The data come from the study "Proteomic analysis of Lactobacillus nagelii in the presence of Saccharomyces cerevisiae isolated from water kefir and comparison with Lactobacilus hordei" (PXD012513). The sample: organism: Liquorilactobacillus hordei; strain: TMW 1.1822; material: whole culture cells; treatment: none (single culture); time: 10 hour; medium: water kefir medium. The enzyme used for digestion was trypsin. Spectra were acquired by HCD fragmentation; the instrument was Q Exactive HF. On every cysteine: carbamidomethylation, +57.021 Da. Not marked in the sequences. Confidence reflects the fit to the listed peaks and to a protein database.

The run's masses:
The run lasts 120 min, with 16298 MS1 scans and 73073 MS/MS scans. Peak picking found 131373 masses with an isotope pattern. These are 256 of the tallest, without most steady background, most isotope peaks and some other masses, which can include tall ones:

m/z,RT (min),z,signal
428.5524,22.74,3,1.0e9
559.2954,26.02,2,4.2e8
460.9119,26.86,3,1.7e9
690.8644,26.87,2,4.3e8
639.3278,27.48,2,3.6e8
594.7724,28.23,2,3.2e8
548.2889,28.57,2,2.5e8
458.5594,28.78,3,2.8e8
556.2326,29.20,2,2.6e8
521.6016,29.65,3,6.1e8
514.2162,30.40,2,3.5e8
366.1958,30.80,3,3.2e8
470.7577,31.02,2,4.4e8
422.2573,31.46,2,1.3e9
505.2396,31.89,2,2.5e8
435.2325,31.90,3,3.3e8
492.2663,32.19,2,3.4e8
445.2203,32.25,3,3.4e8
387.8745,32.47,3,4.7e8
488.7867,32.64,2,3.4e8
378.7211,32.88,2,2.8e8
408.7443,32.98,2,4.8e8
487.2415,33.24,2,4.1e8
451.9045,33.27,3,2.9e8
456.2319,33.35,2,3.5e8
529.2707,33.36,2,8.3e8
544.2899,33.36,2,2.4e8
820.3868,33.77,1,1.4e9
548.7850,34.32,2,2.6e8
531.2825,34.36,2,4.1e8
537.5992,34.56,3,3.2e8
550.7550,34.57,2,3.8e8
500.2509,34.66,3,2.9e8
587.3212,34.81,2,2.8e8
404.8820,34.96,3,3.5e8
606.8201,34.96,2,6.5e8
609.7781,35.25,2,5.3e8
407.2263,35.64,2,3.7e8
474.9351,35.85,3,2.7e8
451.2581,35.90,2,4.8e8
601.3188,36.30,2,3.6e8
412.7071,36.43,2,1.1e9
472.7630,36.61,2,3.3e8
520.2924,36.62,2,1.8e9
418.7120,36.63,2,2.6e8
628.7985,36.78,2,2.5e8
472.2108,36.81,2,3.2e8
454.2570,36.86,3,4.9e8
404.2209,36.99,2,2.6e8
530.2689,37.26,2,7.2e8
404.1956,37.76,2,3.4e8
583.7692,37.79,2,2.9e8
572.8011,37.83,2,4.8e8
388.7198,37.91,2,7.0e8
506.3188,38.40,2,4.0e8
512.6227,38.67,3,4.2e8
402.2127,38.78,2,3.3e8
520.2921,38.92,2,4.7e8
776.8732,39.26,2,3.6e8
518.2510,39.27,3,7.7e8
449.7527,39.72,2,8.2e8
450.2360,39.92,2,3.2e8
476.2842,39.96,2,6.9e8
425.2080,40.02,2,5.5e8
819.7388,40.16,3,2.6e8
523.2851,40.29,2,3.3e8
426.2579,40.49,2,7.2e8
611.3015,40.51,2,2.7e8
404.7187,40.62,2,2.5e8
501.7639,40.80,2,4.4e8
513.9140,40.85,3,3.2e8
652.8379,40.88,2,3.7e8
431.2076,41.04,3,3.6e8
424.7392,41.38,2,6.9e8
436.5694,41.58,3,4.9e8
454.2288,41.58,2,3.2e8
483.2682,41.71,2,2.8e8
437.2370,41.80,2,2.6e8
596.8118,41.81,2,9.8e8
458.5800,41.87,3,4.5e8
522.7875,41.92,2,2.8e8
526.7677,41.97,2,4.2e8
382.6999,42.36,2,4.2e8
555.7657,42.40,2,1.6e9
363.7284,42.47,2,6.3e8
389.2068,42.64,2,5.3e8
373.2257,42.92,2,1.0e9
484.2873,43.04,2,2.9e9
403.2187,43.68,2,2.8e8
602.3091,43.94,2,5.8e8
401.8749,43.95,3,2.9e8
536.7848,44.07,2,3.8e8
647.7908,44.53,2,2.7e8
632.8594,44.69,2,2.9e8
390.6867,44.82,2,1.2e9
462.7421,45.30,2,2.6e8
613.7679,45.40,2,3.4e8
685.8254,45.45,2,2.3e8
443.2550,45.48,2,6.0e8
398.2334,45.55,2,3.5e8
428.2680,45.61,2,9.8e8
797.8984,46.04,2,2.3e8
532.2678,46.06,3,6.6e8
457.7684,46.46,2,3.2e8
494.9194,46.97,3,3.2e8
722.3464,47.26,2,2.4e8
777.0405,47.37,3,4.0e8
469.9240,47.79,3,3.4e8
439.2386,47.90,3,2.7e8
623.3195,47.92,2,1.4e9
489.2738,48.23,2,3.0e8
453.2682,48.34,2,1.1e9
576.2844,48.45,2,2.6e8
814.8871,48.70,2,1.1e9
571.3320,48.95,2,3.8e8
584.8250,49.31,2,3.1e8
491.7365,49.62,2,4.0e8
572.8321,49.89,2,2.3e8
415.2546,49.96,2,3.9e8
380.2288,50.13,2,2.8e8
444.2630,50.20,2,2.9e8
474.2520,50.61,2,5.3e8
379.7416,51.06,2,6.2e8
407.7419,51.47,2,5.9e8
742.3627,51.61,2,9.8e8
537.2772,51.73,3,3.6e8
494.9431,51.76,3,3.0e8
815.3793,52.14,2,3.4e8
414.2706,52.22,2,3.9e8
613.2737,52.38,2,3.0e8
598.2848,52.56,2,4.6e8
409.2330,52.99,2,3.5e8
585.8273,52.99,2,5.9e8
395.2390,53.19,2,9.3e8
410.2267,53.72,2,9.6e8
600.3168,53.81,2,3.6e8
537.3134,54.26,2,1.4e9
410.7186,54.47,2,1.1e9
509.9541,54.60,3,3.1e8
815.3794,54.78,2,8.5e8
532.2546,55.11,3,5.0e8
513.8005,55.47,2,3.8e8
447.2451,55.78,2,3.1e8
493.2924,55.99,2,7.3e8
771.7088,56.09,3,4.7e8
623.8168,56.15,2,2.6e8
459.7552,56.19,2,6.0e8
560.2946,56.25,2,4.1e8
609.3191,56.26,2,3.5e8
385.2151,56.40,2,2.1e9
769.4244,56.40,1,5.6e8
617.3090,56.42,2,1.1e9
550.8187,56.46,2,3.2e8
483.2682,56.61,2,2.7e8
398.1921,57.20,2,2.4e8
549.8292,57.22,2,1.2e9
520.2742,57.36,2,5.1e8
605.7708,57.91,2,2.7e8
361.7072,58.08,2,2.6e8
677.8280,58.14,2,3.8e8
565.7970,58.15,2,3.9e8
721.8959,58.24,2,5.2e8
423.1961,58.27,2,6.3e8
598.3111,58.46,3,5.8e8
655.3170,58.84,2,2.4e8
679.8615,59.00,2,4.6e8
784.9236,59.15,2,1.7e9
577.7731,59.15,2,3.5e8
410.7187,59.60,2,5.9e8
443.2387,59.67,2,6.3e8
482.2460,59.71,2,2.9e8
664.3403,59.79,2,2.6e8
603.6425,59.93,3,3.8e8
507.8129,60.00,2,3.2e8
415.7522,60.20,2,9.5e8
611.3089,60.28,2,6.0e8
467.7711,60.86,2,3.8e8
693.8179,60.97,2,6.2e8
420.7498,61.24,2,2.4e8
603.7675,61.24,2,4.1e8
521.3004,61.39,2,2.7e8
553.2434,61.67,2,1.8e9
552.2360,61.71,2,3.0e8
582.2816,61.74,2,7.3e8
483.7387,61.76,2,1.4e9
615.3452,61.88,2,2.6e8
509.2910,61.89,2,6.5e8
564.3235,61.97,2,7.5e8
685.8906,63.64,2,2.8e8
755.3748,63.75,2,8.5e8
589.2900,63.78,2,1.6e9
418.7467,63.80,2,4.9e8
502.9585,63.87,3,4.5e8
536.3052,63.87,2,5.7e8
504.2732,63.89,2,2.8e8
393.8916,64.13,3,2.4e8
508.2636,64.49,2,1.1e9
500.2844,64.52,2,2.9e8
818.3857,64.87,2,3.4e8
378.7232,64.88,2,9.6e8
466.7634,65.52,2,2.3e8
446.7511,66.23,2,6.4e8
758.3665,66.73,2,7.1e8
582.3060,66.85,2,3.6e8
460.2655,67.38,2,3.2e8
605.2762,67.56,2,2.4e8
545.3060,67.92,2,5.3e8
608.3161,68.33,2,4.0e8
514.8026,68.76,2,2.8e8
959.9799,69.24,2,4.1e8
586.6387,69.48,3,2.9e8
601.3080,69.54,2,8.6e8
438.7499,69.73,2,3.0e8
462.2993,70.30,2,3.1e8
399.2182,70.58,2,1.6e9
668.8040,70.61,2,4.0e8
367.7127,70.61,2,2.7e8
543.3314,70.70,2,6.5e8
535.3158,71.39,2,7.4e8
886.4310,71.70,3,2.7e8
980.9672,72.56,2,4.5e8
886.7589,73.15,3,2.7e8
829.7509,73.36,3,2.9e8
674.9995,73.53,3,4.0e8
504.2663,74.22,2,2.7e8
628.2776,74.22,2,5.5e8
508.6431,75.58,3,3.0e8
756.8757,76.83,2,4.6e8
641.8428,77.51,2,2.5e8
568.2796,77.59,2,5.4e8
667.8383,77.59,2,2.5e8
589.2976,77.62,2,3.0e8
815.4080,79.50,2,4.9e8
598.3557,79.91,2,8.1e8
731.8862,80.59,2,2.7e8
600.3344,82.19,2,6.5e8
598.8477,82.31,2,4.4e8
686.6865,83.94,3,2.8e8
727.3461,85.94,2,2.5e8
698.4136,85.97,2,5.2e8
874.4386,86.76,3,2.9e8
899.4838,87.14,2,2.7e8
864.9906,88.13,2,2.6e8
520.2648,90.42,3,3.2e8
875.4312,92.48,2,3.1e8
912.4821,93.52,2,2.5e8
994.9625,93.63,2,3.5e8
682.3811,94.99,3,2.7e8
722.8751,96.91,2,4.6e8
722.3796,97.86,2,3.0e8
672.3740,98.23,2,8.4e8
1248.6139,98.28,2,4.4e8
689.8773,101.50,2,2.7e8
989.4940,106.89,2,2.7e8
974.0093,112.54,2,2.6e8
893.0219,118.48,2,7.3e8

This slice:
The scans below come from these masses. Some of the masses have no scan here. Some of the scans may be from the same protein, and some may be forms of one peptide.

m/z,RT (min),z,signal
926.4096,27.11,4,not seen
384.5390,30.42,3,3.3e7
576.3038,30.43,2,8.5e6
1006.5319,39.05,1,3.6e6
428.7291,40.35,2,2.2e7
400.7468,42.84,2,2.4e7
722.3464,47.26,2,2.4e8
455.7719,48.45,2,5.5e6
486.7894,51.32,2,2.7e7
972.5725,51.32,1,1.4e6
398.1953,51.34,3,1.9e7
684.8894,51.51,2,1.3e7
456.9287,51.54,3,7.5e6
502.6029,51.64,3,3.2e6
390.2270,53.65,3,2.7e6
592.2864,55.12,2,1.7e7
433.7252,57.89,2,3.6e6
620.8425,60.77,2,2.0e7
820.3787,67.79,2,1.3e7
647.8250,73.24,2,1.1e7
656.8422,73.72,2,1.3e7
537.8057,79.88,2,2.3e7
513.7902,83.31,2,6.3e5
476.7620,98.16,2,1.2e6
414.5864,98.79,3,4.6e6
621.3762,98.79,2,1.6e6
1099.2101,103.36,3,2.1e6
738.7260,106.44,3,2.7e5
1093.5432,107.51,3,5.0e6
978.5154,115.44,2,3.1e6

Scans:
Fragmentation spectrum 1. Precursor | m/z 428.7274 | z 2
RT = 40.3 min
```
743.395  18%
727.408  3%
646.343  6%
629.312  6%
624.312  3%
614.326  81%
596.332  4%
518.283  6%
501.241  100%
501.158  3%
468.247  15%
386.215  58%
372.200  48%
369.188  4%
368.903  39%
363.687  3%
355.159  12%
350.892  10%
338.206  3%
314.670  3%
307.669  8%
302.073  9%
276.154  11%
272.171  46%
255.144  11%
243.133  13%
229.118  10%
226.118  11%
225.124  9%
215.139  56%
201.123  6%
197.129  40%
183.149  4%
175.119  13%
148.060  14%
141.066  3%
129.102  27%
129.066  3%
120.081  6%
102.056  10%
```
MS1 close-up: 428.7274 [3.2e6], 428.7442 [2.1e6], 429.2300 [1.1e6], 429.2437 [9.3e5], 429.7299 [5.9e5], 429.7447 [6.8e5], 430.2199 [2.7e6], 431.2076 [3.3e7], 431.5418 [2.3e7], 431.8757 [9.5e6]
Identified fragments: 175.12 is y1, 272.17 is y2, 386.22 is y3, 501.24 is y4, 614.33 is y5, 307.67 is y5++, 727.41 is y6, 243.13 is b2, 255.14 is y2-NH3, 369.19 is y3-NH3, 225.12 is b2-H2O, 338.21 is b3-H2O, 102.06 is a1, 215.14 is a2, 201.12 is int(LD-CO), 229.12 is int(LD)
Likeliest peptide: ELLDNPR (confidence 0.99)

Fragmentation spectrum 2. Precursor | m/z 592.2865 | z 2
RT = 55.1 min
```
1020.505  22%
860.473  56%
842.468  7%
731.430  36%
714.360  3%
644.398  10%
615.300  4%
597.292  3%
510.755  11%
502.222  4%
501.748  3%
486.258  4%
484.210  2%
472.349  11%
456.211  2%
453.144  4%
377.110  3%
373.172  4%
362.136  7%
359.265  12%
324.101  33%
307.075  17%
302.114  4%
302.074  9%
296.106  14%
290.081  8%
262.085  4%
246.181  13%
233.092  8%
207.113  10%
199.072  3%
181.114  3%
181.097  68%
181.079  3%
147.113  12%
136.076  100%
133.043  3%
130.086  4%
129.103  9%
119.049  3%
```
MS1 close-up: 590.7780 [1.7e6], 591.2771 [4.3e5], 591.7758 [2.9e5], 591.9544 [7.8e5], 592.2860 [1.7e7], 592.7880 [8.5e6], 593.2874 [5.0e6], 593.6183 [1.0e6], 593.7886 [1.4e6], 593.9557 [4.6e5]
Identified fragments: 147.11 is y1, 246.18 is y2, 359.27 is y3, 472.35 is y4, 644.40 is y6, 731.43 is y7, 860.47 is y8, 1020.51 is y9, 510.76 is y9++, 324.10 is b2, 453.14 is b3, 129.10 is y1-H2O, 130.09 is y1-NH3, 842.47 is y8-H2O, 501.75 is y9-H2O++, 296.11 is a2, 262.09 is int(CE-CO), 290.08 is int(CE), 373.17 is int(SGDI), 377.11 is int(CES), 133.04 is imm. C(cam), 136.08 is imm. Y
Likeliest peptide: YCESGDILVK (confidence 0.99)

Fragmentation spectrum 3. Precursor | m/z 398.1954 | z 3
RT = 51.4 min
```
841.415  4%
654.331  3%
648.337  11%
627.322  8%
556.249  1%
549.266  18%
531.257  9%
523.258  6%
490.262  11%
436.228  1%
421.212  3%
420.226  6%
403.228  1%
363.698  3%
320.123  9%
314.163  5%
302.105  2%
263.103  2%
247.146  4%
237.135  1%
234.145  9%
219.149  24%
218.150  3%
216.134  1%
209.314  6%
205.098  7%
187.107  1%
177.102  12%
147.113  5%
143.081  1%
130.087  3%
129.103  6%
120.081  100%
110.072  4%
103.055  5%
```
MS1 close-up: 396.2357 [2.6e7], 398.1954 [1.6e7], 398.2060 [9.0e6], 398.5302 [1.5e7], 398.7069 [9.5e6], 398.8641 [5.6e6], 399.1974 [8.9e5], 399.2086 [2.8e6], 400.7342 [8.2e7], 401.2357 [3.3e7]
Identified fragments: 147.11 is y1, 218.15 is y2, 403.23 is y4, 490.26 is y5, 627.32 is y6, 314.16 is y6++, 363.70 is y7++, 841.42 is y8, 421.21 is y8++, 523.26 is y10++, 205.10 is b2, 129.10 is y1-H2O, 130.09 is y1-NH3, 177.10 is a2, 237.14 is int(VH), 263.10 is int(FD), 320.12 is int(GFD), 110.07 is imm. H, 120.08 is imm. F
Likeliest peptide: FGFDVHSGQAK (confidence 0.99)

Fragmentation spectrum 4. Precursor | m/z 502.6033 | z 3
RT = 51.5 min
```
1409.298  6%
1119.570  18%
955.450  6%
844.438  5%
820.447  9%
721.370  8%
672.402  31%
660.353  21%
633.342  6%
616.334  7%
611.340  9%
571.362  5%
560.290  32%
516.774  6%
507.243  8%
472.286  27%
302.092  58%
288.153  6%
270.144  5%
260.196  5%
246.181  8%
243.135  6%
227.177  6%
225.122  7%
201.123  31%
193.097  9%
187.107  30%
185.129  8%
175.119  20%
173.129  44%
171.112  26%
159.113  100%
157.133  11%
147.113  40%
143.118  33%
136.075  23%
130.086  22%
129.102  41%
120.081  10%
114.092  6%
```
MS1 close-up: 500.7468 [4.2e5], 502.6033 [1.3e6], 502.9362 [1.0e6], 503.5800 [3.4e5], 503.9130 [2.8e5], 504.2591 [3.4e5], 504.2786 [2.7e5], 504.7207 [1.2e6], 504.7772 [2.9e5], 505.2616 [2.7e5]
Identified fragments: 147.11 is y1, 260.20 is y2, 288.15 is y5++, 1119.57 is y9, 560.29 is y9++, 660.35 is y11++, 187.11 is b2, 129.10 is y1-H2O, 130.09 is y1-NH3, 159.11 is a2
Likeliest peptide: VSSLQRIM[Oxidation]GEEIK (confidence 0.75)

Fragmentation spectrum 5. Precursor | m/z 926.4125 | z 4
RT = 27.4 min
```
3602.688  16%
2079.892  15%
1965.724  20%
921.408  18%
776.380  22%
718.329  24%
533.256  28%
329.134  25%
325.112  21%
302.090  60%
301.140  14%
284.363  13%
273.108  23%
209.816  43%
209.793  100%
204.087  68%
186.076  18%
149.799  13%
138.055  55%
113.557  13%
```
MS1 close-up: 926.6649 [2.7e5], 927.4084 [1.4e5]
Identified fragments: no assignments
Likeliest peptide: unassigned

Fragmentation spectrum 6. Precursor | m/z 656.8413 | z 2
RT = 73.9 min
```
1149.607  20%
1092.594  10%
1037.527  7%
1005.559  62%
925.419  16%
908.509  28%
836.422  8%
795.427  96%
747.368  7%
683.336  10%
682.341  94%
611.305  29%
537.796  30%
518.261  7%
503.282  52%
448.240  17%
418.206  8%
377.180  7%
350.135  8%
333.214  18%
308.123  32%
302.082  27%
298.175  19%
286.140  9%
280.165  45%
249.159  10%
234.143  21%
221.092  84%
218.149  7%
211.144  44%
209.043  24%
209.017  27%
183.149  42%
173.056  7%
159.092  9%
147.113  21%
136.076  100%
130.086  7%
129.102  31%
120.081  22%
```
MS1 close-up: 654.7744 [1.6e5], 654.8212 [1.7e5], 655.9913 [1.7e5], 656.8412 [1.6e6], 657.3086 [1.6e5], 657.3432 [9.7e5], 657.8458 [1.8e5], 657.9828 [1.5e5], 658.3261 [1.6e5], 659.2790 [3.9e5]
Identified fragments: 147.11 is y1, 234.14 is y2, 333.21 is y3, 448.24 is y4, 611.31 is y5, 682.34 is y6, 795.43 is y7, 908.51 is y8, 1005.56 is y9, 503.28 is y9++, 1092.59 is y10, 1149.61 is y11, 221.09 is b2, 308.12 is b3, 518.26 is b5, 129.10 is y1-H2O, 130.09 is y1-NH3, 537.80 is y10-H2O++, 183.15 is int(PL-CO), 211.14 is int(PL), 280.17 is int(SPL-H2O), 298.18 is int(SPL), 350.14 is int(AYD), 136.08 is imm. Y
Likeliest peptide: YGSPLIAYDVSK (confidence 0.99)

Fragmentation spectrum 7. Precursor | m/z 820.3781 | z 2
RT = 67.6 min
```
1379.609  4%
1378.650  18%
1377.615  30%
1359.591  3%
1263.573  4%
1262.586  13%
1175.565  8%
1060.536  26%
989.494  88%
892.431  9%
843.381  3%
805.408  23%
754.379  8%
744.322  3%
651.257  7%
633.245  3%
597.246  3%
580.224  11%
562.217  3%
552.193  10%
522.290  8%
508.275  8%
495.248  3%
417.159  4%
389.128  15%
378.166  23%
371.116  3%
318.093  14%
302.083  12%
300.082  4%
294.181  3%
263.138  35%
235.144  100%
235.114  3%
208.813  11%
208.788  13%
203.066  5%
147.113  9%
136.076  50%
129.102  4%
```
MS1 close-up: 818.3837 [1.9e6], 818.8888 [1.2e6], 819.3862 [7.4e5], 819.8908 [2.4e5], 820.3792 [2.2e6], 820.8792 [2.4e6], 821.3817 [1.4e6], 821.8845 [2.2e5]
Identified fragments: 147.11 is y1, 508.28 is y4, 805.41 is y7, 892.43 is y8, 989.49 is y9, 495.25 is y9++, 1060.54 is y10, 1175.57 is y11, 1262.59 is y12, 1377.62 is y13, 263.14 is b2, 378.17 is b3, 580.22 is b5, 651.26 is b6, 129.10 is y1-H2O, 1359.59 is y13-H2O, 562.22 is b5-H2O, 633.25 is b6-H2O, 235.14 is a2, 203.07 is int(DS), 300.08 is int(DSD-H2O), 318.09 is int(DSD), 389.13 is int(DSDA), 417.16 is int(VDSD), 136.08 is imm. Y
Likeliest peptide: YVDSDAPSPAEDFVK (confidence 0.99)

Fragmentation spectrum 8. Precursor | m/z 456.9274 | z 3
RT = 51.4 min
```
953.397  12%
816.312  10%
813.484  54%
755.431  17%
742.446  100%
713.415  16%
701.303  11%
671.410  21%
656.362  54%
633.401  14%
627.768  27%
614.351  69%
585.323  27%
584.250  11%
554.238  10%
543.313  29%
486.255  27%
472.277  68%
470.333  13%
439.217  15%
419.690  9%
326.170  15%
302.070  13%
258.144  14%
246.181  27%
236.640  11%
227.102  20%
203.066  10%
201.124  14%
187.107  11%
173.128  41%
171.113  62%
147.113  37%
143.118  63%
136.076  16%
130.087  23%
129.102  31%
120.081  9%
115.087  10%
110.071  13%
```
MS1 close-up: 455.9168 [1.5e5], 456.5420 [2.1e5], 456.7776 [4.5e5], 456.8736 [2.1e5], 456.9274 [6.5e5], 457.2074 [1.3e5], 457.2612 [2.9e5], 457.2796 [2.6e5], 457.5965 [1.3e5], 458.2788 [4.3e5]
Identified fragments: 147.11 is y1, 246.18 is y2, 472.28 is y4, 236.64 is y4++, 543.31 is y5, 614.35 is y6, 713.42 is y7, 258.14 is b2, 486.26 is b4, 585.32 is b5, 656.36 is b6, 755.43 is b7, 129.10 is y1-H2O, 130.09 is y1-NH3, 326.17 is int(PEV)
Likeliest peptide: KEEVVAVAAPEVK (confidence 0.99)

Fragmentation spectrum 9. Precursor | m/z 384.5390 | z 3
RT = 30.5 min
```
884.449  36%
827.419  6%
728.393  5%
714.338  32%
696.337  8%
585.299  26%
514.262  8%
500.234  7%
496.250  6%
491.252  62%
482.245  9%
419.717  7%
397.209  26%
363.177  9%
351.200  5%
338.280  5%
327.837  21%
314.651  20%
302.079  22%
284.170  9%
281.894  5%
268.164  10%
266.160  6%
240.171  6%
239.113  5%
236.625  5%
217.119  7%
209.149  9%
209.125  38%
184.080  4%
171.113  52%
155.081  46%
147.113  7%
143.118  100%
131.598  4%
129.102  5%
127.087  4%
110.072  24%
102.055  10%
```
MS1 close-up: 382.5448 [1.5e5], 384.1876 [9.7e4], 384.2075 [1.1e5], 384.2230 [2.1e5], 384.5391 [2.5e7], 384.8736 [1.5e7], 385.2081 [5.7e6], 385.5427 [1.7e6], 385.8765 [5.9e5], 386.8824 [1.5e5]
Identified fragments: 147.11 is y1, 284.17 is y2, 514.26 is y4, 585.30 is y5, 714.34 is y6, 827.42 is y7, 884.45 is y8, 491.25 is y9++, 327.84 is y9+++, 171.11 is b2, 268.16 is b3, 129.10 is y1-H2O, 266.16 is y2-H2O, 496.25 is y4-H2O, 696.34 is y6-H2O, 482.25 is y9-H2O++, 143.12 is a2, 240.17 is a3, 127.09 is int(PG-CO), 155.08 is int(PG), 239.11 is int(TH), 397.21 is int(PGIE), 102.06 is imm. E, 110.07 is imm. H
Likeliest peptide: VAPGIEAETHK (confidence 0.99)

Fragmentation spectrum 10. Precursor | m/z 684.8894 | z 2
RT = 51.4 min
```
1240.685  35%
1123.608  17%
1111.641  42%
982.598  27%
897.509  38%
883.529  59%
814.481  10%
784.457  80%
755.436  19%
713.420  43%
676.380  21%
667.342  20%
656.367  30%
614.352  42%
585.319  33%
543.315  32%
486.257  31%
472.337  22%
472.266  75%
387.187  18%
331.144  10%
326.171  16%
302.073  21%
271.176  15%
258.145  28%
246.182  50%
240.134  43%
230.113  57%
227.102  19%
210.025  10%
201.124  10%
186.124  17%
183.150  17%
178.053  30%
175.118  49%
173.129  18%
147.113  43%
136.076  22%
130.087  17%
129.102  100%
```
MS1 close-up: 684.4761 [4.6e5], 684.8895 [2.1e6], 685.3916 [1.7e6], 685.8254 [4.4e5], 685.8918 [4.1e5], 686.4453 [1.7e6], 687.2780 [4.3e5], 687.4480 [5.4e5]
The same neutral mass as scan 8, at another charge and at about the same time. The peaks in common include that scan's b5, b6, b7, y1, y2, y5, y6 and y7.
Identified fragments: 147.11 is y1, 246.18 is y2, 543.32 is y5, 614.35 is y6, 713.42 is y7, 784.46 is y8, 883.53 is y9, 982.60 is y10, 1111.64 is y11, 1240.69 is y12, 258.15 is b2, 387.19 is b3, 486.26 is b4, 585.32 is b5, 656.37 is b6, 755.44 is b7, 897.51 is b9, 1123.61 is b11, 129.10 is y1-H2O, 130.09 is y1-NH3, 240.13 is b2-H2O, 676.38 is precursor-NH3++, 227.10 is int(PE), 326.17 is int(PEV)
Likeliest peptide: KEEVVAVAAPEVK (confidence 0.99)

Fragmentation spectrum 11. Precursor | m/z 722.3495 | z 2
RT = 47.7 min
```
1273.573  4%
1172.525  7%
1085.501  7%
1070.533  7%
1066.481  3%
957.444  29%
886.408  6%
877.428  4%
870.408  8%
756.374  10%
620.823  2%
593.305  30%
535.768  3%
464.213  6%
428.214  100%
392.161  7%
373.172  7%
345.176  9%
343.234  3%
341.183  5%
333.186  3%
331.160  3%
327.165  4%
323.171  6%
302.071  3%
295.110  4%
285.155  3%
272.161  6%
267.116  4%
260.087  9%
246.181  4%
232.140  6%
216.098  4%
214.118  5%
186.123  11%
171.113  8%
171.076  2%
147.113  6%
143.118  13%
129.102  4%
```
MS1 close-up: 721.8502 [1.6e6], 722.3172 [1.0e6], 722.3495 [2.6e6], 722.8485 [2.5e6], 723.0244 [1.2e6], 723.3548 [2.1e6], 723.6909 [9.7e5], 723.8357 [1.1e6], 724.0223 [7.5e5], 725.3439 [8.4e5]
Identified fragments: 147.11 is y1, 246.18 is y2, 886.41 is y7, 957.44 is y8, 1070.53 is y9, 535.77 is y9++, 620.82 is y11++, 260.09 is b3, 373.17 is b4, 1066.48 is b10, 129.10 is y1-H2O, 345.18 is a4
Likeliest peptide: SDGIIAHNEEMVK via the M+1 peak (confidence 0.99)

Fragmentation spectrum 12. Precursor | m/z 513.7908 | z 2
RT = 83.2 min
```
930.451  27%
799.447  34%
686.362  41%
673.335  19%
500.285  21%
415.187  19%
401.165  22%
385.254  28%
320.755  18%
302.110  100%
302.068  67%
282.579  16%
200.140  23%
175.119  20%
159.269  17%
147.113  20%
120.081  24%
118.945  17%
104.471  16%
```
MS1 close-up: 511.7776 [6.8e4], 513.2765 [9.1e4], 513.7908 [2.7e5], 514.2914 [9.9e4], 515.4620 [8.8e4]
Identified fragments: 175.12 is y1, 385.25 is y3, 500.29 is y4, 686.36 is y5, 799.45 is y6, 200.14 is a2
Likeliest peptide: QVLWDIPR (confidence 0.99)

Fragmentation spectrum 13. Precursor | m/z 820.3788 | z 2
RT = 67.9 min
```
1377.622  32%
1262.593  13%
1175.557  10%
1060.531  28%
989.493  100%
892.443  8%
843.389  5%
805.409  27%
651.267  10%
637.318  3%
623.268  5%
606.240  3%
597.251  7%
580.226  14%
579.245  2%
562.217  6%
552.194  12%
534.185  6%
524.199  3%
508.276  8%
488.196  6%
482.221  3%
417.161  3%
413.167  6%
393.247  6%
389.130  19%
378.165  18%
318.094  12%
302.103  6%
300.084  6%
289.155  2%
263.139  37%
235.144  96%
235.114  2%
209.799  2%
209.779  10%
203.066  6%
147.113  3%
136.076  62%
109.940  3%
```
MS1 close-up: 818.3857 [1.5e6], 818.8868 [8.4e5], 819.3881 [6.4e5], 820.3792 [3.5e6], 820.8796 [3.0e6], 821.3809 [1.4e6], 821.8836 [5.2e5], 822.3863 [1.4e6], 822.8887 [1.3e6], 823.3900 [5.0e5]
The same precursor as scan 7 and at about the same time. Shared peaks include that scan's y4, y7, y8, y9, y10, y11, y12 and y13.
Identified fragments: 147.11 is y1, 393.25 is y3, 508.28 is y4, 637.32 is y5, 805.41 is y7, 892.44 is y8, 989.49 is y9, 1060.53 is y10, 1175.56 is y11, 1262.59 is y12, 1377.62 is y13, 263.14 is b2, 378.17 is b3, 580.23 is b5, 651.27 is b6, 562.22 is b5-H2O, 235.14 is a2, 623.27 is a6, 203.07 is int(DS), 300.08 is int(DSD-H2O), 318.09 is int(DSD), 389.13 is int(DSDA), 413.17 is int(PAED), 417.16 is int(VDSD), 482.22 is int(PSPAE), 597.25 is int(PSPAED), 136.08 is imm. Y
Likeliest peptide: YVDSDAPSPAEDFVK (confidence 0.99)

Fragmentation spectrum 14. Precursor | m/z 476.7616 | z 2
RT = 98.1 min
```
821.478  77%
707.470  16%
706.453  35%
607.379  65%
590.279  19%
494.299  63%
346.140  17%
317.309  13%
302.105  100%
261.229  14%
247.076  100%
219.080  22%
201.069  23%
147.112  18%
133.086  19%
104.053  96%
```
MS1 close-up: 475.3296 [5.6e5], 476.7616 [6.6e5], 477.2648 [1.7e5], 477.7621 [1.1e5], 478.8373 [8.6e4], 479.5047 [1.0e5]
Identified fragments: 147.11 is y1, 494.30 is y4, 607.38 is y5, 706.45 is y6, 821.48 is y7, 247.08 is b2, 346.14 is b3, 219.08 is a2, 104.05 is imm. M
Likeliest peptide: MDVISFLK (confidence 0.99)

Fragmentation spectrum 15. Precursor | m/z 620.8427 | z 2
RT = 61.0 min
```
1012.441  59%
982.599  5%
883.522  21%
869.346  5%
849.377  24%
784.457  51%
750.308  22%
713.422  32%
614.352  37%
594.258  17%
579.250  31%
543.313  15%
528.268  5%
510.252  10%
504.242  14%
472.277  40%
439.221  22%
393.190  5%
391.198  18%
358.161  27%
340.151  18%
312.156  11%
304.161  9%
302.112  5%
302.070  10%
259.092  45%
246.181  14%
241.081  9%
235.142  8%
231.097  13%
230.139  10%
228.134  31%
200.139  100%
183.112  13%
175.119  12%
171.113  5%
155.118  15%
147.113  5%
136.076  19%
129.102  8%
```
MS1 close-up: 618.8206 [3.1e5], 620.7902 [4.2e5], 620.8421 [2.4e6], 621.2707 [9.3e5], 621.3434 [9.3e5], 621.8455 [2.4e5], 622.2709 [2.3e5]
Relative to scan 8, this peptide measures about 128.09 Da lighter. The peaks in common include that scan's y1, y2, y4, y5, y6 and y7. Shifted by that mass: that scan's b4 to 358.16 (b3 here), b6 to 528.27 (b5 here).
Identified fragments: 147.11 is y1, 246.18 is y2, 472.28 is y4, 543.31 is y5, 614.35 is y6, 713.42 is y7, 784.46 is y8, 883.52 is y9, 982.60 is y10, 259.09 is b2, 358.16 is b3, 528.27 is b5, 129.10 is y1-H2O, 241.08 is b2-H2O, 340.15 is b3-H2O, 439.22 is b4-H2O, 510.25 is b5-H2O, 231.10 is a2, 171.11 is int(VA)
Likeliest peptide: EEVVAVAAPEVK (confidence 0.99)

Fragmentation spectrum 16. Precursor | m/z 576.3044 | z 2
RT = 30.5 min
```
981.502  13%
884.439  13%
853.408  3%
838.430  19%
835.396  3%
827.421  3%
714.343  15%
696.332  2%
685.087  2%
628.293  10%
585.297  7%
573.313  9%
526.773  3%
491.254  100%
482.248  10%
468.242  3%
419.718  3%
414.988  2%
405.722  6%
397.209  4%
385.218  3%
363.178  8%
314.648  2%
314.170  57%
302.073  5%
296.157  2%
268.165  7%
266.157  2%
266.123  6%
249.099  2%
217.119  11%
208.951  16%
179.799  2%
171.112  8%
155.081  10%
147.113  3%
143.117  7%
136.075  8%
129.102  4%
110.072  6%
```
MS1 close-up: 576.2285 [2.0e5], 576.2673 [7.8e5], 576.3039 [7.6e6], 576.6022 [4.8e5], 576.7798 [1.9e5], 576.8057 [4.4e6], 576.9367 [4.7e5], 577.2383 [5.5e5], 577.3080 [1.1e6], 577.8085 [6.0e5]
The same neutral mass as scan 9, in a different charge state and at about the same time. Recurring here: scan 9's b2, b3, y1, y5, y6, y7, y8 and y9++.
Identified fragments: 147.11 is y1, 385.22 is y3, 585.30 is y5, 714.34 is y6, 827.42 is y7, 884.44 is y8, 981.50 is y9, 491.25 is y9++, 526.77 is y10++, 171.11 is b2, 268.17 is b3, 129.10 is y1-H2O, 696.33 is y6-H2O, 482.25 is y9-H2O++, 143.12 is a2, 155.08 is int(PG), 314.17 is int(IEA), 397.21 is int(PGIE), 468.24 is int(PGIEA), 110.07 is imm. H
Likeliest peptide: VAPGIEAETHK (confidence 0.99)

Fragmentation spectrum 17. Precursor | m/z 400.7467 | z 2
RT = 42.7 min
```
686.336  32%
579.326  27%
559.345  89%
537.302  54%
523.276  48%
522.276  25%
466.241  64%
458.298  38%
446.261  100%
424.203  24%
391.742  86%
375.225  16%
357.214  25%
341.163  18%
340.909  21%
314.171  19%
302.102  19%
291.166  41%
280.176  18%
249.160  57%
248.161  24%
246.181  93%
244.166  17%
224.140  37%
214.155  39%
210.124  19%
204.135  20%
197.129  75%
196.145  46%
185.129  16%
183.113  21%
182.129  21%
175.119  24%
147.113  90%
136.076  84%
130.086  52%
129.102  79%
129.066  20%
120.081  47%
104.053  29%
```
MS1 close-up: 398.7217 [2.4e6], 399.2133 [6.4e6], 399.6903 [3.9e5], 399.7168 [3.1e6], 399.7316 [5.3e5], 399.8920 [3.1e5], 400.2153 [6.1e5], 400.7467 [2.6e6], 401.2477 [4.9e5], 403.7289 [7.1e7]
Identified fragments: 147.11 is y1, 246.18 is y2, 375.23 is y3, 446.26 is y4, 559.35 is y5, 280.18 is y5++, 129.10 is y1-H2O, 130.09 is y1-NH3, 357.21 is y3-H2O, 224.14 is b2-H2O, 537.30 is b5-H2O, 214.16 is a2, 391.74 is precursor-H2O++, 185.13 is int(IA), 314.17 is int(IAE)
Likeliest peptide: QIIAEVK (confidence 0.95)

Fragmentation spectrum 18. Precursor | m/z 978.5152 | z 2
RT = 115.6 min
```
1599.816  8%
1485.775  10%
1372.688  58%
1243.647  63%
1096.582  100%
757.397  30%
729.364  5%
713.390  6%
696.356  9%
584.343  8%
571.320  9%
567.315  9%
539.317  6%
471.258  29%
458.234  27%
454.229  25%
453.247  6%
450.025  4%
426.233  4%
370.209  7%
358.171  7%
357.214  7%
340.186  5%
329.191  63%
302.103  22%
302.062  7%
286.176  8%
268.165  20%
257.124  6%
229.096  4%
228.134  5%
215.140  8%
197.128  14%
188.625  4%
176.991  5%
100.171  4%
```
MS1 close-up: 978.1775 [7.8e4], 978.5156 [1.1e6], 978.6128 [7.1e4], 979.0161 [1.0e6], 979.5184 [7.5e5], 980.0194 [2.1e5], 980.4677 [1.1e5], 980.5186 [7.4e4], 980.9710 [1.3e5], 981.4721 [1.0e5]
Identified fragments: 329.19 is y3, 458.23 is y4, 571.32 is y5, 757.40 is y6, 1096.58 is y9, 1243.65 is y10, 1372.69 is y11, 1485.78 is y12, 1599.82 is y13, 215.14 is b2, 286.18 is b3, 357.21 is b4, 471.26 is b5, 584.34 is b6, 713.39 is b7, 197.13 is b2-H2O, 268.17 is b3-H2O, 453.25 is b5-H2O, 454.23 is b5-NH3, 567.32 is b6-NH3, 696.36 is b7-NH3, 228.13 is int(NL), 257.12 is int(AAN), 340.19 is int(PEI), 358.17 is int(TAAN), 370.21 is int(AANL)
Likeliest peptide: ITAANLEFPEIWIEPGR (confidence 0.99)

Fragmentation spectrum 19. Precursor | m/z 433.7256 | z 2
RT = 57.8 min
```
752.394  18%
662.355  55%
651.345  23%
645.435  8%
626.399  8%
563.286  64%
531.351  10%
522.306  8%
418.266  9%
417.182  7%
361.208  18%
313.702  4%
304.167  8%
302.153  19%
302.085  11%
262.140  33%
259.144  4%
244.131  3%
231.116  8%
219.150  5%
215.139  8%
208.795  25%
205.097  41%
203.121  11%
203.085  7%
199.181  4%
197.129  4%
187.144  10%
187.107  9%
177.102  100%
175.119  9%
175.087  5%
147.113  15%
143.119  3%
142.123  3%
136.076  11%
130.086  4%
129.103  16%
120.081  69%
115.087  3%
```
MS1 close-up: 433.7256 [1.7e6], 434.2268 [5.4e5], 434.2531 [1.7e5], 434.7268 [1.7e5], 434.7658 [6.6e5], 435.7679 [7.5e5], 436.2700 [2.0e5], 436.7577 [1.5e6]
Identified fragments: 147.11 is y1, 262.14 is y2, 361.21 is y3, 563.29 is y5, 662.36 is y6, 205.10 is b2, 304.17 is b3, 129.10 is y1-H2O, 130.09 is y1-NH3, 244.13 is y2-H2O, 177.10 is a2, 203.09 is int(MA), 203.12 is int(VM-CO), 231.12 is int(VM), 302.15 is int(VMA), 417.18 is int(MAVD), 120.08 is imm. F
Likeliest peptide: GFVMAVDK (confidence 0.99)

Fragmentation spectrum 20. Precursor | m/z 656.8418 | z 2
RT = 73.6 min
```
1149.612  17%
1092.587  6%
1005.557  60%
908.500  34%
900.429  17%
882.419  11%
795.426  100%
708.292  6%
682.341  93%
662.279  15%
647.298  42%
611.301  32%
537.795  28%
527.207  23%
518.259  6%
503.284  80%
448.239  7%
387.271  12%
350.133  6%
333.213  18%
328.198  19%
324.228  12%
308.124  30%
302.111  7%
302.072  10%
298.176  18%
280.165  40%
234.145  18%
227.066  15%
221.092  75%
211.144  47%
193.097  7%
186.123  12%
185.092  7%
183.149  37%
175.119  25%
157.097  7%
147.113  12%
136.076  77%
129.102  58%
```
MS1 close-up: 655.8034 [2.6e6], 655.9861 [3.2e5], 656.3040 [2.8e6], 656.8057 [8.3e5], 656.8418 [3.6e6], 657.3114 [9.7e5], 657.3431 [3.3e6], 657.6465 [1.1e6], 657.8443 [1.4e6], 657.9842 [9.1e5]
Same precursor as scan 6 and at about the same time. Recurring here: that scan's y5, y6, y7, y8, y9, y9++, y10 and y11.
Identified fragments: 147.11 is y1, 234.15 is y2, 333.21 is y3, 448.24 is y4, 611.30 is y5, 682.34 is y6, 795.43 is y7, 908.50 is y8, 1005.56 is y9, 503.28 is y9++, 1092.59 is y10, 1149.61 is y11, 221.09 is b2, 308.12 is b3, 518.26 is b5, 129.10 is y1-H2O, 537.80 is y10-H2O++, 193.10 is a2, 157.10 is int(SP-CO), 183.15 is int(PL-CO), 185.09 is int(SP), 211.14 is int(PL), 280.17 is int(SPL-H2O), 298.18 is int(SPL), 324.23 is int(PLI), 350.13 is int(AYD), 136.08 is imm. Y
Likeliest peptide: YGSPLIAYDVSK (confidence 0.99)

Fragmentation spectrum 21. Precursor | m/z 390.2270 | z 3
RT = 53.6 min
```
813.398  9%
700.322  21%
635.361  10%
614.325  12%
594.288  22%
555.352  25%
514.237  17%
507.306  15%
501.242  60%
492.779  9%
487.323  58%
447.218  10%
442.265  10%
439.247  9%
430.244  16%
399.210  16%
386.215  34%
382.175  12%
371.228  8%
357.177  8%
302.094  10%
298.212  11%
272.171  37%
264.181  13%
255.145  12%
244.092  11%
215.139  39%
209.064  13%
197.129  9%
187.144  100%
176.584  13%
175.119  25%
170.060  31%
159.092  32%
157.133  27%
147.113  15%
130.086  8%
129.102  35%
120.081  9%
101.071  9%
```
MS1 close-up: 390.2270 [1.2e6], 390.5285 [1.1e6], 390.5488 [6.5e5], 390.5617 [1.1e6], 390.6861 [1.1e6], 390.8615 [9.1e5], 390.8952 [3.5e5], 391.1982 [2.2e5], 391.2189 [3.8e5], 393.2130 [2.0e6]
Compared with scan 1, the neutral mass is about 312.22 Da heavier. Shared peaks include scan 1's y1, y2, y3, y4 and y5. Shifted by that mass: scan 1's b2 to 555.35 (b5 here).
Identified fragments: 175.12 is y1, 272.17 is y2, 386.22 is y3, 501.24 is y4, 614.33 is y5, 492.78 is y8++, 442.27 is b4, 555.35 is b5, 255.15 is y2-NH3, 157.13 is a2, 371.23 is int(LKE)
Likeliest peptide: ALKELLDNPR (confidence 0.99)
Likely co-fragmented peptide: LNELWDSHR (3+), giving 357.18 is b3, 399.21 is y3, 514.24 is y4, 700.32 is y5, 813.40 is y6

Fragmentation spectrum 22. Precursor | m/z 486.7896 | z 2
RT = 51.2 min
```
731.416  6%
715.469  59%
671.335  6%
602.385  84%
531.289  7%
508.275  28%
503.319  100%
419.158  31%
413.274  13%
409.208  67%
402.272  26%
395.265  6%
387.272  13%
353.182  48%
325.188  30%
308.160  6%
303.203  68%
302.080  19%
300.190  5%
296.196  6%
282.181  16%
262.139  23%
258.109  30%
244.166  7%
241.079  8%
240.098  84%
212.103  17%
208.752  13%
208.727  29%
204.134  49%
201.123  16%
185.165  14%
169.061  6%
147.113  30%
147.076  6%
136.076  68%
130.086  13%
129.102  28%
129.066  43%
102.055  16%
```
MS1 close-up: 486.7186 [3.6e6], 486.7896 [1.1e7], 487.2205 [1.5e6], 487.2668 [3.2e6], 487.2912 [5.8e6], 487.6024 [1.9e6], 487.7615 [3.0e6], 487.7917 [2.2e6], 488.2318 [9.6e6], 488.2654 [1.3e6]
Identified fragments: 147.11 is y1, 204.13 is y2, 303.20 is y3, 402.27 is y4, 503.32 is y5, 602.39 is y6, 715.47 is y7, 258.11 is b2, 129.10 is y1-H2O, 130.09 is y1-NH3, 240.10 is b2-H2O, 241.08 is b2-NH3, 353.18 is b3-H2O, 102.06 is a1, 201.12 is int(VT), 282.18 is int(VTV-H2O), 300.19 is int(VTV), 413.27 is int(IVTV)
Likeliest peptide: EQIVTVVGK (confidence 0.99)

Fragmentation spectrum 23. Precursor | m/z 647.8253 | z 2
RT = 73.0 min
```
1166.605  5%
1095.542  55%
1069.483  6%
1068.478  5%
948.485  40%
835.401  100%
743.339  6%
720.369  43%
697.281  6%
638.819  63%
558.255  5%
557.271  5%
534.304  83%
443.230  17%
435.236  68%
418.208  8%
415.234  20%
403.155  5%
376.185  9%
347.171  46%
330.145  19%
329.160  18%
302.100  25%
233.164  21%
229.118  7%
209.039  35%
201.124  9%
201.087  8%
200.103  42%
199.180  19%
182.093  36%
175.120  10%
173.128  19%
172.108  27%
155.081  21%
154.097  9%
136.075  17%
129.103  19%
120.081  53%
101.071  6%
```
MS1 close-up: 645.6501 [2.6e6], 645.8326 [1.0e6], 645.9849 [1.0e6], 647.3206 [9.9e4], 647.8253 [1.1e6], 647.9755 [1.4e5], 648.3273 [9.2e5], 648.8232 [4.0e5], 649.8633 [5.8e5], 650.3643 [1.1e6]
Identified fragments: 175.12 is y1, 435.24 is y3, 534.30 is y4, 720.37 is y6, 835.40 is y7, 418.21 is y7++, 948.49 is y8, 1095.54 is y9, 1166.61 is y10, 200.10 is b2, 347.17 is b3, 182.09 is b2-H2O, 329.16 is b3-H2O, 330.15 is b3-NH3, 443.23 is b4-NH3, 557.27 is b5-H2O, 558.26 is b5-NH3, 743.34 is b7-H2O, 101.07 is a1, 172.11 is a2, 638.82 is precursor-H2O++, 201.12 is int(ID-CO), 229.12 is int(ID), 302.10 is int(DAD), 376.19 is int(FID), 120.08 is imm. F, 136.08 is imm. Y
Likeliest peptide: QAFIDADVPYR (confidence 0.99)

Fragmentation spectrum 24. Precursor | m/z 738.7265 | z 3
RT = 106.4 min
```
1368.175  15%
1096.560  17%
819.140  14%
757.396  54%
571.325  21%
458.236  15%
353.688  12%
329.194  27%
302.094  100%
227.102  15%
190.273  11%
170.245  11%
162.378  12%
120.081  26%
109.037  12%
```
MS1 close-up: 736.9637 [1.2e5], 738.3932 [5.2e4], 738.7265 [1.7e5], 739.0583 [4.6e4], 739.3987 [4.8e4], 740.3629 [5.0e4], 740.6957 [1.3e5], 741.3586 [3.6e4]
Identified fragments: 329.19 is y3, 458.24 is y4, 571.33 is y5, 757.40 is y6, 1096.56 is y9, 227.10 is int(PE), 120.08 is imm. F
Likeliest peptide: EKITAANLEFPEIWIEPGR via the M+1 peak (confidence 0.90)

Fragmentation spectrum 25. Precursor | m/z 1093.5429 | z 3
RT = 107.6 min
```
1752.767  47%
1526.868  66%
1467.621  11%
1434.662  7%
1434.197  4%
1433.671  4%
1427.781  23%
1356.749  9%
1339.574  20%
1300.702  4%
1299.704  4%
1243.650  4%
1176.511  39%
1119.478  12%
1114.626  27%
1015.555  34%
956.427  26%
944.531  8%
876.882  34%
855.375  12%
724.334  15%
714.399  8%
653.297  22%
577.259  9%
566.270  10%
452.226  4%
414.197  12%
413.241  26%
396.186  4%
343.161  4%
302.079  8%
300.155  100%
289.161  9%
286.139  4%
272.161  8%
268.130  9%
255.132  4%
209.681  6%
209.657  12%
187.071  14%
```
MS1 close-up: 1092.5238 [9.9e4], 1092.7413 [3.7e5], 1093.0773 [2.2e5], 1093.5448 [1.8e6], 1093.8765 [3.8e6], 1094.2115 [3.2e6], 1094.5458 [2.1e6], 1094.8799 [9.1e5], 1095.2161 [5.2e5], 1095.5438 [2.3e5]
Identified fragments: 289.16 is y2, 452.23 is y3, 566.27 is y4, 653.30 is y5, 724.33 is y6, 855.38 is y7, 956.43 is y8, 1119.48 is y9, 1176.51 is y10, 1339.57 is y11, 1467.62 is y13, 1752.77 is y16, 876.88 is y16++, 1433.67 is y27++, 187.07 is b2, 300.16 is b3, 413.24 is b4, 1015.56 is b10, 1243.65 is b12, 1356.75 is b13, 1427.78 is b14, 714.40 is b14++, 1526.87 is b15, 272.16 is a3, 286.14 is int(GDI), 343.16 is int(PSTG), 414.20 is int(PSTGA), 577.26 is int(PSTGAY)
Likeliest peptide: DALLPITHPGDILAVPSTGAYGYTMASNYNR (confidence 0.99)

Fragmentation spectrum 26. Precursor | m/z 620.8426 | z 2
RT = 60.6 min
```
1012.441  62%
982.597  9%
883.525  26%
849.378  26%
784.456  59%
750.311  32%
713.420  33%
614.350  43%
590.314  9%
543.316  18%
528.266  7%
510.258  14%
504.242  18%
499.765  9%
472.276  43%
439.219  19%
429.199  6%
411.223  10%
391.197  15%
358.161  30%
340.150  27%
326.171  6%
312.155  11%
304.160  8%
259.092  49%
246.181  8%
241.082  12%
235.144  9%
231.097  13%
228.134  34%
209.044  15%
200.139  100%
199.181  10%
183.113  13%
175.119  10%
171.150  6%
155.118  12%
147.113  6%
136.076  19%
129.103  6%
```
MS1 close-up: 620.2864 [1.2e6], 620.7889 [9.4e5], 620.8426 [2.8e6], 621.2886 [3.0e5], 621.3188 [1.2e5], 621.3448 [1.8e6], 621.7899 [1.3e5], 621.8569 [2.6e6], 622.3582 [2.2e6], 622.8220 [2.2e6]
The same precursor as scan 15 and at about the same time. Shared peaks include scan 15's y2, y4, y5, y6, y7, y8, y9 and y10.
Identified fragments: 147.11 is y1, 246.18 is y2, 472.28 is y4, 543.32 is y5, 614.35 is y6, 713.42 is y7, 784.46 is y8, 883.53 is y9, 982.60 is y10, 259.09 is b2, 358.16 is b3, 528.27 is b5, 129.10 is y1-H2O, 241.08 is b2-H2O, 340.15 is b3-H2O, 439.22 is b4-H2O, 510.26 is b5-H2O, 231.10 is a2, 326.17 is int(PEV)
Likeliest peptide: EEVVAVAAPEVK (confidence 0.99)
Likely co-fragmented peptide: NIYVMDAEER (2+), giving 175.12 is y1, 228.13 is b2, 304.16 is y2, 391.20 is b3, 504.24 is y4, 750.31 is y6, 849.38 is y7, 1012.44 is y8

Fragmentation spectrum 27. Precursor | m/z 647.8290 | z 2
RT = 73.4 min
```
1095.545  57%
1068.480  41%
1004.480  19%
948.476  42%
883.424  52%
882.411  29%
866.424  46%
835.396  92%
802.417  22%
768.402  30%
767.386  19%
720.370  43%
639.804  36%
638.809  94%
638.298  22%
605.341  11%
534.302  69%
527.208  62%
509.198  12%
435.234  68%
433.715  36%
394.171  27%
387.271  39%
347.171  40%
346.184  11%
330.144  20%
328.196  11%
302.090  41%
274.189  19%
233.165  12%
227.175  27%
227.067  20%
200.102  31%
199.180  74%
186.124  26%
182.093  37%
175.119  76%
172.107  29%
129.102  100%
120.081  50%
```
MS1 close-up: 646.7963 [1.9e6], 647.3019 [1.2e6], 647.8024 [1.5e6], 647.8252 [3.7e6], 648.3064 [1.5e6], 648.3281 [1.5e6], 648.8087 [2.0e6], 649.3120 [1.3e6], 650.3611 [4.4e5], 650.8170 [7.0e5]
Same precursor as scan 23 and at about the same time. Shared peaks include scan 23's b3, y1, y3, y4, y6, y7, y8 and y9.
Identified fragments: 175.12 is y1, 435.23 is y3, 534.30 is y4, 720.37 is y6, 835.40 is y7, 948.48 is y8, 1095.55 is y9, 200.10 is b2, 347.17 is b3, 182.09 is b2-H2O, 330.14 is b3-NH3, 172.11 is a2, 120.08 is imm. F
Likeliest peptide: QAFIDADVPYR (confidence 0.90)

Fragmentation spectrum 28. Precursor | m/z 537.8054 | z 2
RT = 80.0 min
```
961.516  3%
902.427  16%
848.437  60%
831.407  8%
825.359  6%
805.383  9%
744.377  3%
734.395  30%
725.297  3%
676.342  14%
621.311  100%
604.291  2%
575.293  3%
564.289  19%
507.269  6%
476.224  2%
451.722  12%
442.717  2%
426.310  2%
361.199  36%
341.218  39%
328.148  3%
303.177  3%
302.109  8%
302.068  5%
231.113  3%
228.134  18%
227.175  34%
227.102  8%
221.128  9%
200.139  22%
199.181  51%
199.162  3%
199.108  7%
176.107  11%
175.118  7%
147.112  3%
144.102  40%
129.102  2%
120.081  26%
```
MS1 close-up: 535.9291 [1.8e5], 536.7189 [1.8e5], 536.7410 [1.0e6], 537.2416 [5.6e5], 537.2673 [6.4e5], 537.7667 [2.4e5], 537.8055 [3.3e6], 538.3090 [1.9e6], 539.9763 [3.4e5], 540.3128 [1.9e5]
Identified fragments: 175.12 is y1, 303.18 is y3, 507.27 is y5, 564.29 is y6, 621.31 is y7, 734.40 is y8, 848.44 is y9, 961.52 is y10, 227.18 is b2, 341.22 is b3, 831.41 is y9-NH3, 199.18 is a2, 200.14 is int(LN-CO), 228.13 is int(LN), 120.08 is imm. F
Likeliest peptide: LLNLGGGFGAR (confidence 0.99)

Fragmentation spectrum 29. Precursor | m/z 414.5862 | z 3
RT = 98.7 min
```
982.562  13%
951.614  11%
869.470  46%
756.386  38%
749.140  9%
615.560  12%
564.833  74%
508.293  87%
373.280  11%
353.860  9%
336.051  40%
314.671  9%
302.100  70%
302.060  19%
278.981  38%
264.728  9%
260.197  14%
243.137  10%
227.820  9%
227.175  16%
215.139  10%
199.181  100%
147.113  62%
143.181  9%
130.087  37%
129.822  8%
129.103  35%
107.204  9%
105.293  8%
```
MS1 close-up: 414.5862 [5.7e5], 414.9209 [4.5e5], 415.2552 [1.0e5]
Identified fragments: 147.11 is y1, 260.20 is y2, 373.28 is y3, 508.29 is y8++, 564.83 is y9++, 227.18 is b2, 869.47 is b7, 982.56 is b8, 129.10 is y1-H2O, 130.09 is y1-NH3, 199.18 is a2
Likeliest peptide: LLEEIRDLLK (confidence 0.90)

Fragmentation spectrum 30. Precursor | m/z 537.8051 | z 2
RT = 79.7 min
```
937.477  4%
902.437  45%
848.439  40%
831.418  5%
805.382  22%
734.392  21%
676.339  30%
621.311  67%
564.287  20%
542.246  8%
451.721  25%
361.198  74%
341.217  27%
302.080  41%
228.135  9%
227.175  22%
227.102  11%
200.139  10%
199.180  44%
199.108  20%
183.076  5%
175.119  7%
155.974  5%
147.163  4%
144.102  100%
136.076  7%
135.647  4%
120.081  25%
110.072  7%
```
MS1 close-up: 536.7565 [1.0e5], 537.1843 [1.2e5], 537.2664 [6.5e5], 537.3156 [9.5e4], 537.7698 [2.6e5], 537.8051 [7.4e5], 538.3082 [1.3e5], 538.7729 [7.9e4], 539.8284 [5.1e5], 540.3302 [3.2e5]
Same precursor as scan 28 and at about the same time. The peaks in common include that scan's b2, b3, y1, y6, y7, y8 and y9.
Identified fragments: 175.12 is y1, 564.29 is y6, 621.31 is y7, 734.39 is y8, 848.44 is y9, 227.18 is b2, 341.22 is b3, 831.42 is y9-NH3, 199.18 is a2, 228.14 is int(LGG), 120.08 is imm. F
Likeliest peptide: LLNLGGGFGAR (confidence 0.99)

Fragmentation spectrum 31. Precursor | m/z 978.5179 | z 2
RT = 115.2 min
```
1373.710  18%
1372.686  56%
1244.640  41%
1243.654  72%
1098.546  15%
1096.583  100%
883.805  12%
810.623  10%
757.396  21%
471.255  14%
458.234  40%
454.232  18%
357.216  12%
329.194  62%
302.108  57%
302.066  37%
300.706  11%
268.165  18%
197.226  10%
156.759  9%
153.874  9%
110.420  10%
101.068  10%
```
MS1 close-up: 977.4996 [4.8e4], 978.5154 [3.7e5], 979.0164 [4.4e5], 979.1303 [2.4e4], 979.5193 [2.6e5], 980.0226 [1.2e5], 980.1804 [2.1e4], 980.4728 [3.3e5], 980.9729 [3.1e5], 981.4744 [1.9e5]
The same precursor as scan 18 and at about the same time. Recurring here: scan 18's b4, b5, y3, y4, y6, y9, y10 and y11.
Identified fragments: 329.19 is y3, 458.23 is y4, 757.40 is y6, 1096.58 is y9, 1243.65 is y10, 1372.69 is y11, 357.22 is b4, 471.26 is b5, 268.17 is b3-H2O, 454.23 is b5-NH3
Likeliest peptide: ITAANLEFPEIWIEPGR (confidence 0.99)

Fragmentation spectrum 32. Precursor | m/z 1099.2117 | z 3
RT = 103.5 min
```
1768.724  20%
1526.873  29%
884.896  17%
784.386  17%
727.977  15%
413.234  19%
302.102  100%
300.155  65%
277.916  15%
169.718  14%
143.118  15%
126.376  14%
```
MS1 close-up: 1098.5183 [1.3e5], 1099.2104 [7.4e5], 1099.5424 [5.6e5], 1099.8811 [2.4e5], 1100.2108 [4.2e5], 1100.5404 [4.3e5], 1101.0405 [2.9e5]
Identified fragments: 884.90 is y16++, 300.16 is b3, 413.23 is b4, 1526.87 is b15
Likeliest peptide: DALLPITHPGDILAVPSTGAYGYTM[Oxidation]ASNYNR via the M+1 peak (confidence 0.60)

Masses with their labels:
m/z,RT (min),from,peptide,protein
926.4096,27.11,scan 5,no label,-
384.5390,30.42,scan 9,VAPGIEAETHK,lysA
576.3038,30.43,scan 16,VAPGIEAETHK,lysA
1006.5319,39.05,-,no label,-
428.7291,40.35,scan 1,ELLDNPR,lysA
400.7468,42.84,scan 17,QIIAEVK,lysA
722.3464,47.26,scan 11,SDGIIAHNEEMVK via the M+1 peak,"Beta-1,6-galactofuranosyltransferase (A0A3Q8CXY9)"
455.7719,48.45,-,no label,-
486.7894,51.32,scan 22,EQIVTVVGK,lysA
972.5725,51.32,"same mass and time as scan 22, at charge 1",EQIVTVVGK,lysA
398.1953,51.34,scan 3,FGFDVHSGQAK,lysA
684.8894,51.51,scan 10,KEEVVAVAAPEVK,mscL
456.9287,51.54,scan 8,KEEVVAVAAPEVK,mscL
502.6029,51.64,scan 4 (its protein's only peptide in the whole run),VSSLQRIM[Oxidation]GEEIK (uncertain),"SWI4, if the peptide is right (rests on one peptide)"
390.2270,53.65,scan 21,ALKELLDNPR,lysA
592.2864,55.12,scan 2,YCESGDILVK,lysA
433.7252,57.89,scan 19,GFVMAVDK,lysA
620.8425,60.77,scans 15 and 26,EEVVAVAAPEVK,mscL
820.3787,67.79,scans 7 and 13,YVDSDAPSPAEDFVK,lysA
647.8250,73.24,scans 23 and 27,QAFIDADVPYR,lysA
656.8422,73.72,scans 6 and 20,YGSPLIAYDVSK,lysA
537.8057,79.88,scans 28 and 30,LLNLGGGFGAR,lysA
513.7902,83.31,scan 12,QVLWDIPR,"Beta-1,6-galactofuranosyltransferase (A0A3Q8CXY9)"
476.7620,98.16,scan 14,MDVISFLK,"Beta-1,6-galactofuranosyltransferase (A0A3Q8CXY9)"
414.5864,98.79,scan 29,LLEEIRDLLK,mscL
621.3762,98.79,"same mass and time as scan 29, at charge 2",LLEEIRDLLK,mscL
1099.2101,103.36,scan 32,DALLPITHPGDILAVPSTGAYGYTM[Oxidation]ASNYNR via the M+1 peak (uncertain),"lysA, if the peptide is right"
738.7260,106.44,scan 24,EKITAANLEFPEIWIEPGR via the M+1 peak,lysA
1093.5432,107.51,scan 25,DALLPITHPGDILAVPSTGAYGYTMASNYNR,lysA
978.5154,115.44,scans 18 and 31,ITAANLEFPEIWIEPGR,lysA

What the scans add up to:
- Scans 1, 2, 3, 6, 7, 9, 13, 16, 17, 18, 19, 20, 21, 22, 23, 24, 25, 27, 28, 30 and 31: 15 peptides of Diaminopimelate decarboxylase (lysA, A0A3Q8CTR0, Liquorilactobacillus hordei). These scans cover residues 30-41, 51-61, 157-167, 178-188, 190-199, 218-225, 243-294 and 352-401 of its 434 residues. Scan 32 may belong here too.
- Scans 8, 10, 15, 26 and 29: 3 peptides of Large-conductance mechanosensitive channel (mscL, A0A3S6QLV0, Liquorilactobacillus hordei). These scans cover residues 99-121 of its 125 residues.
- Scans 11, 12 and 14: 3 peptides of Beta-1,6-galactofuranosyltransferase (BSQ49_09090, A0A3Q8CXY9, Liquorilactobacillus hordei). These scans cover residues 22-29, 53-60 and 127-139 of its 337 residues.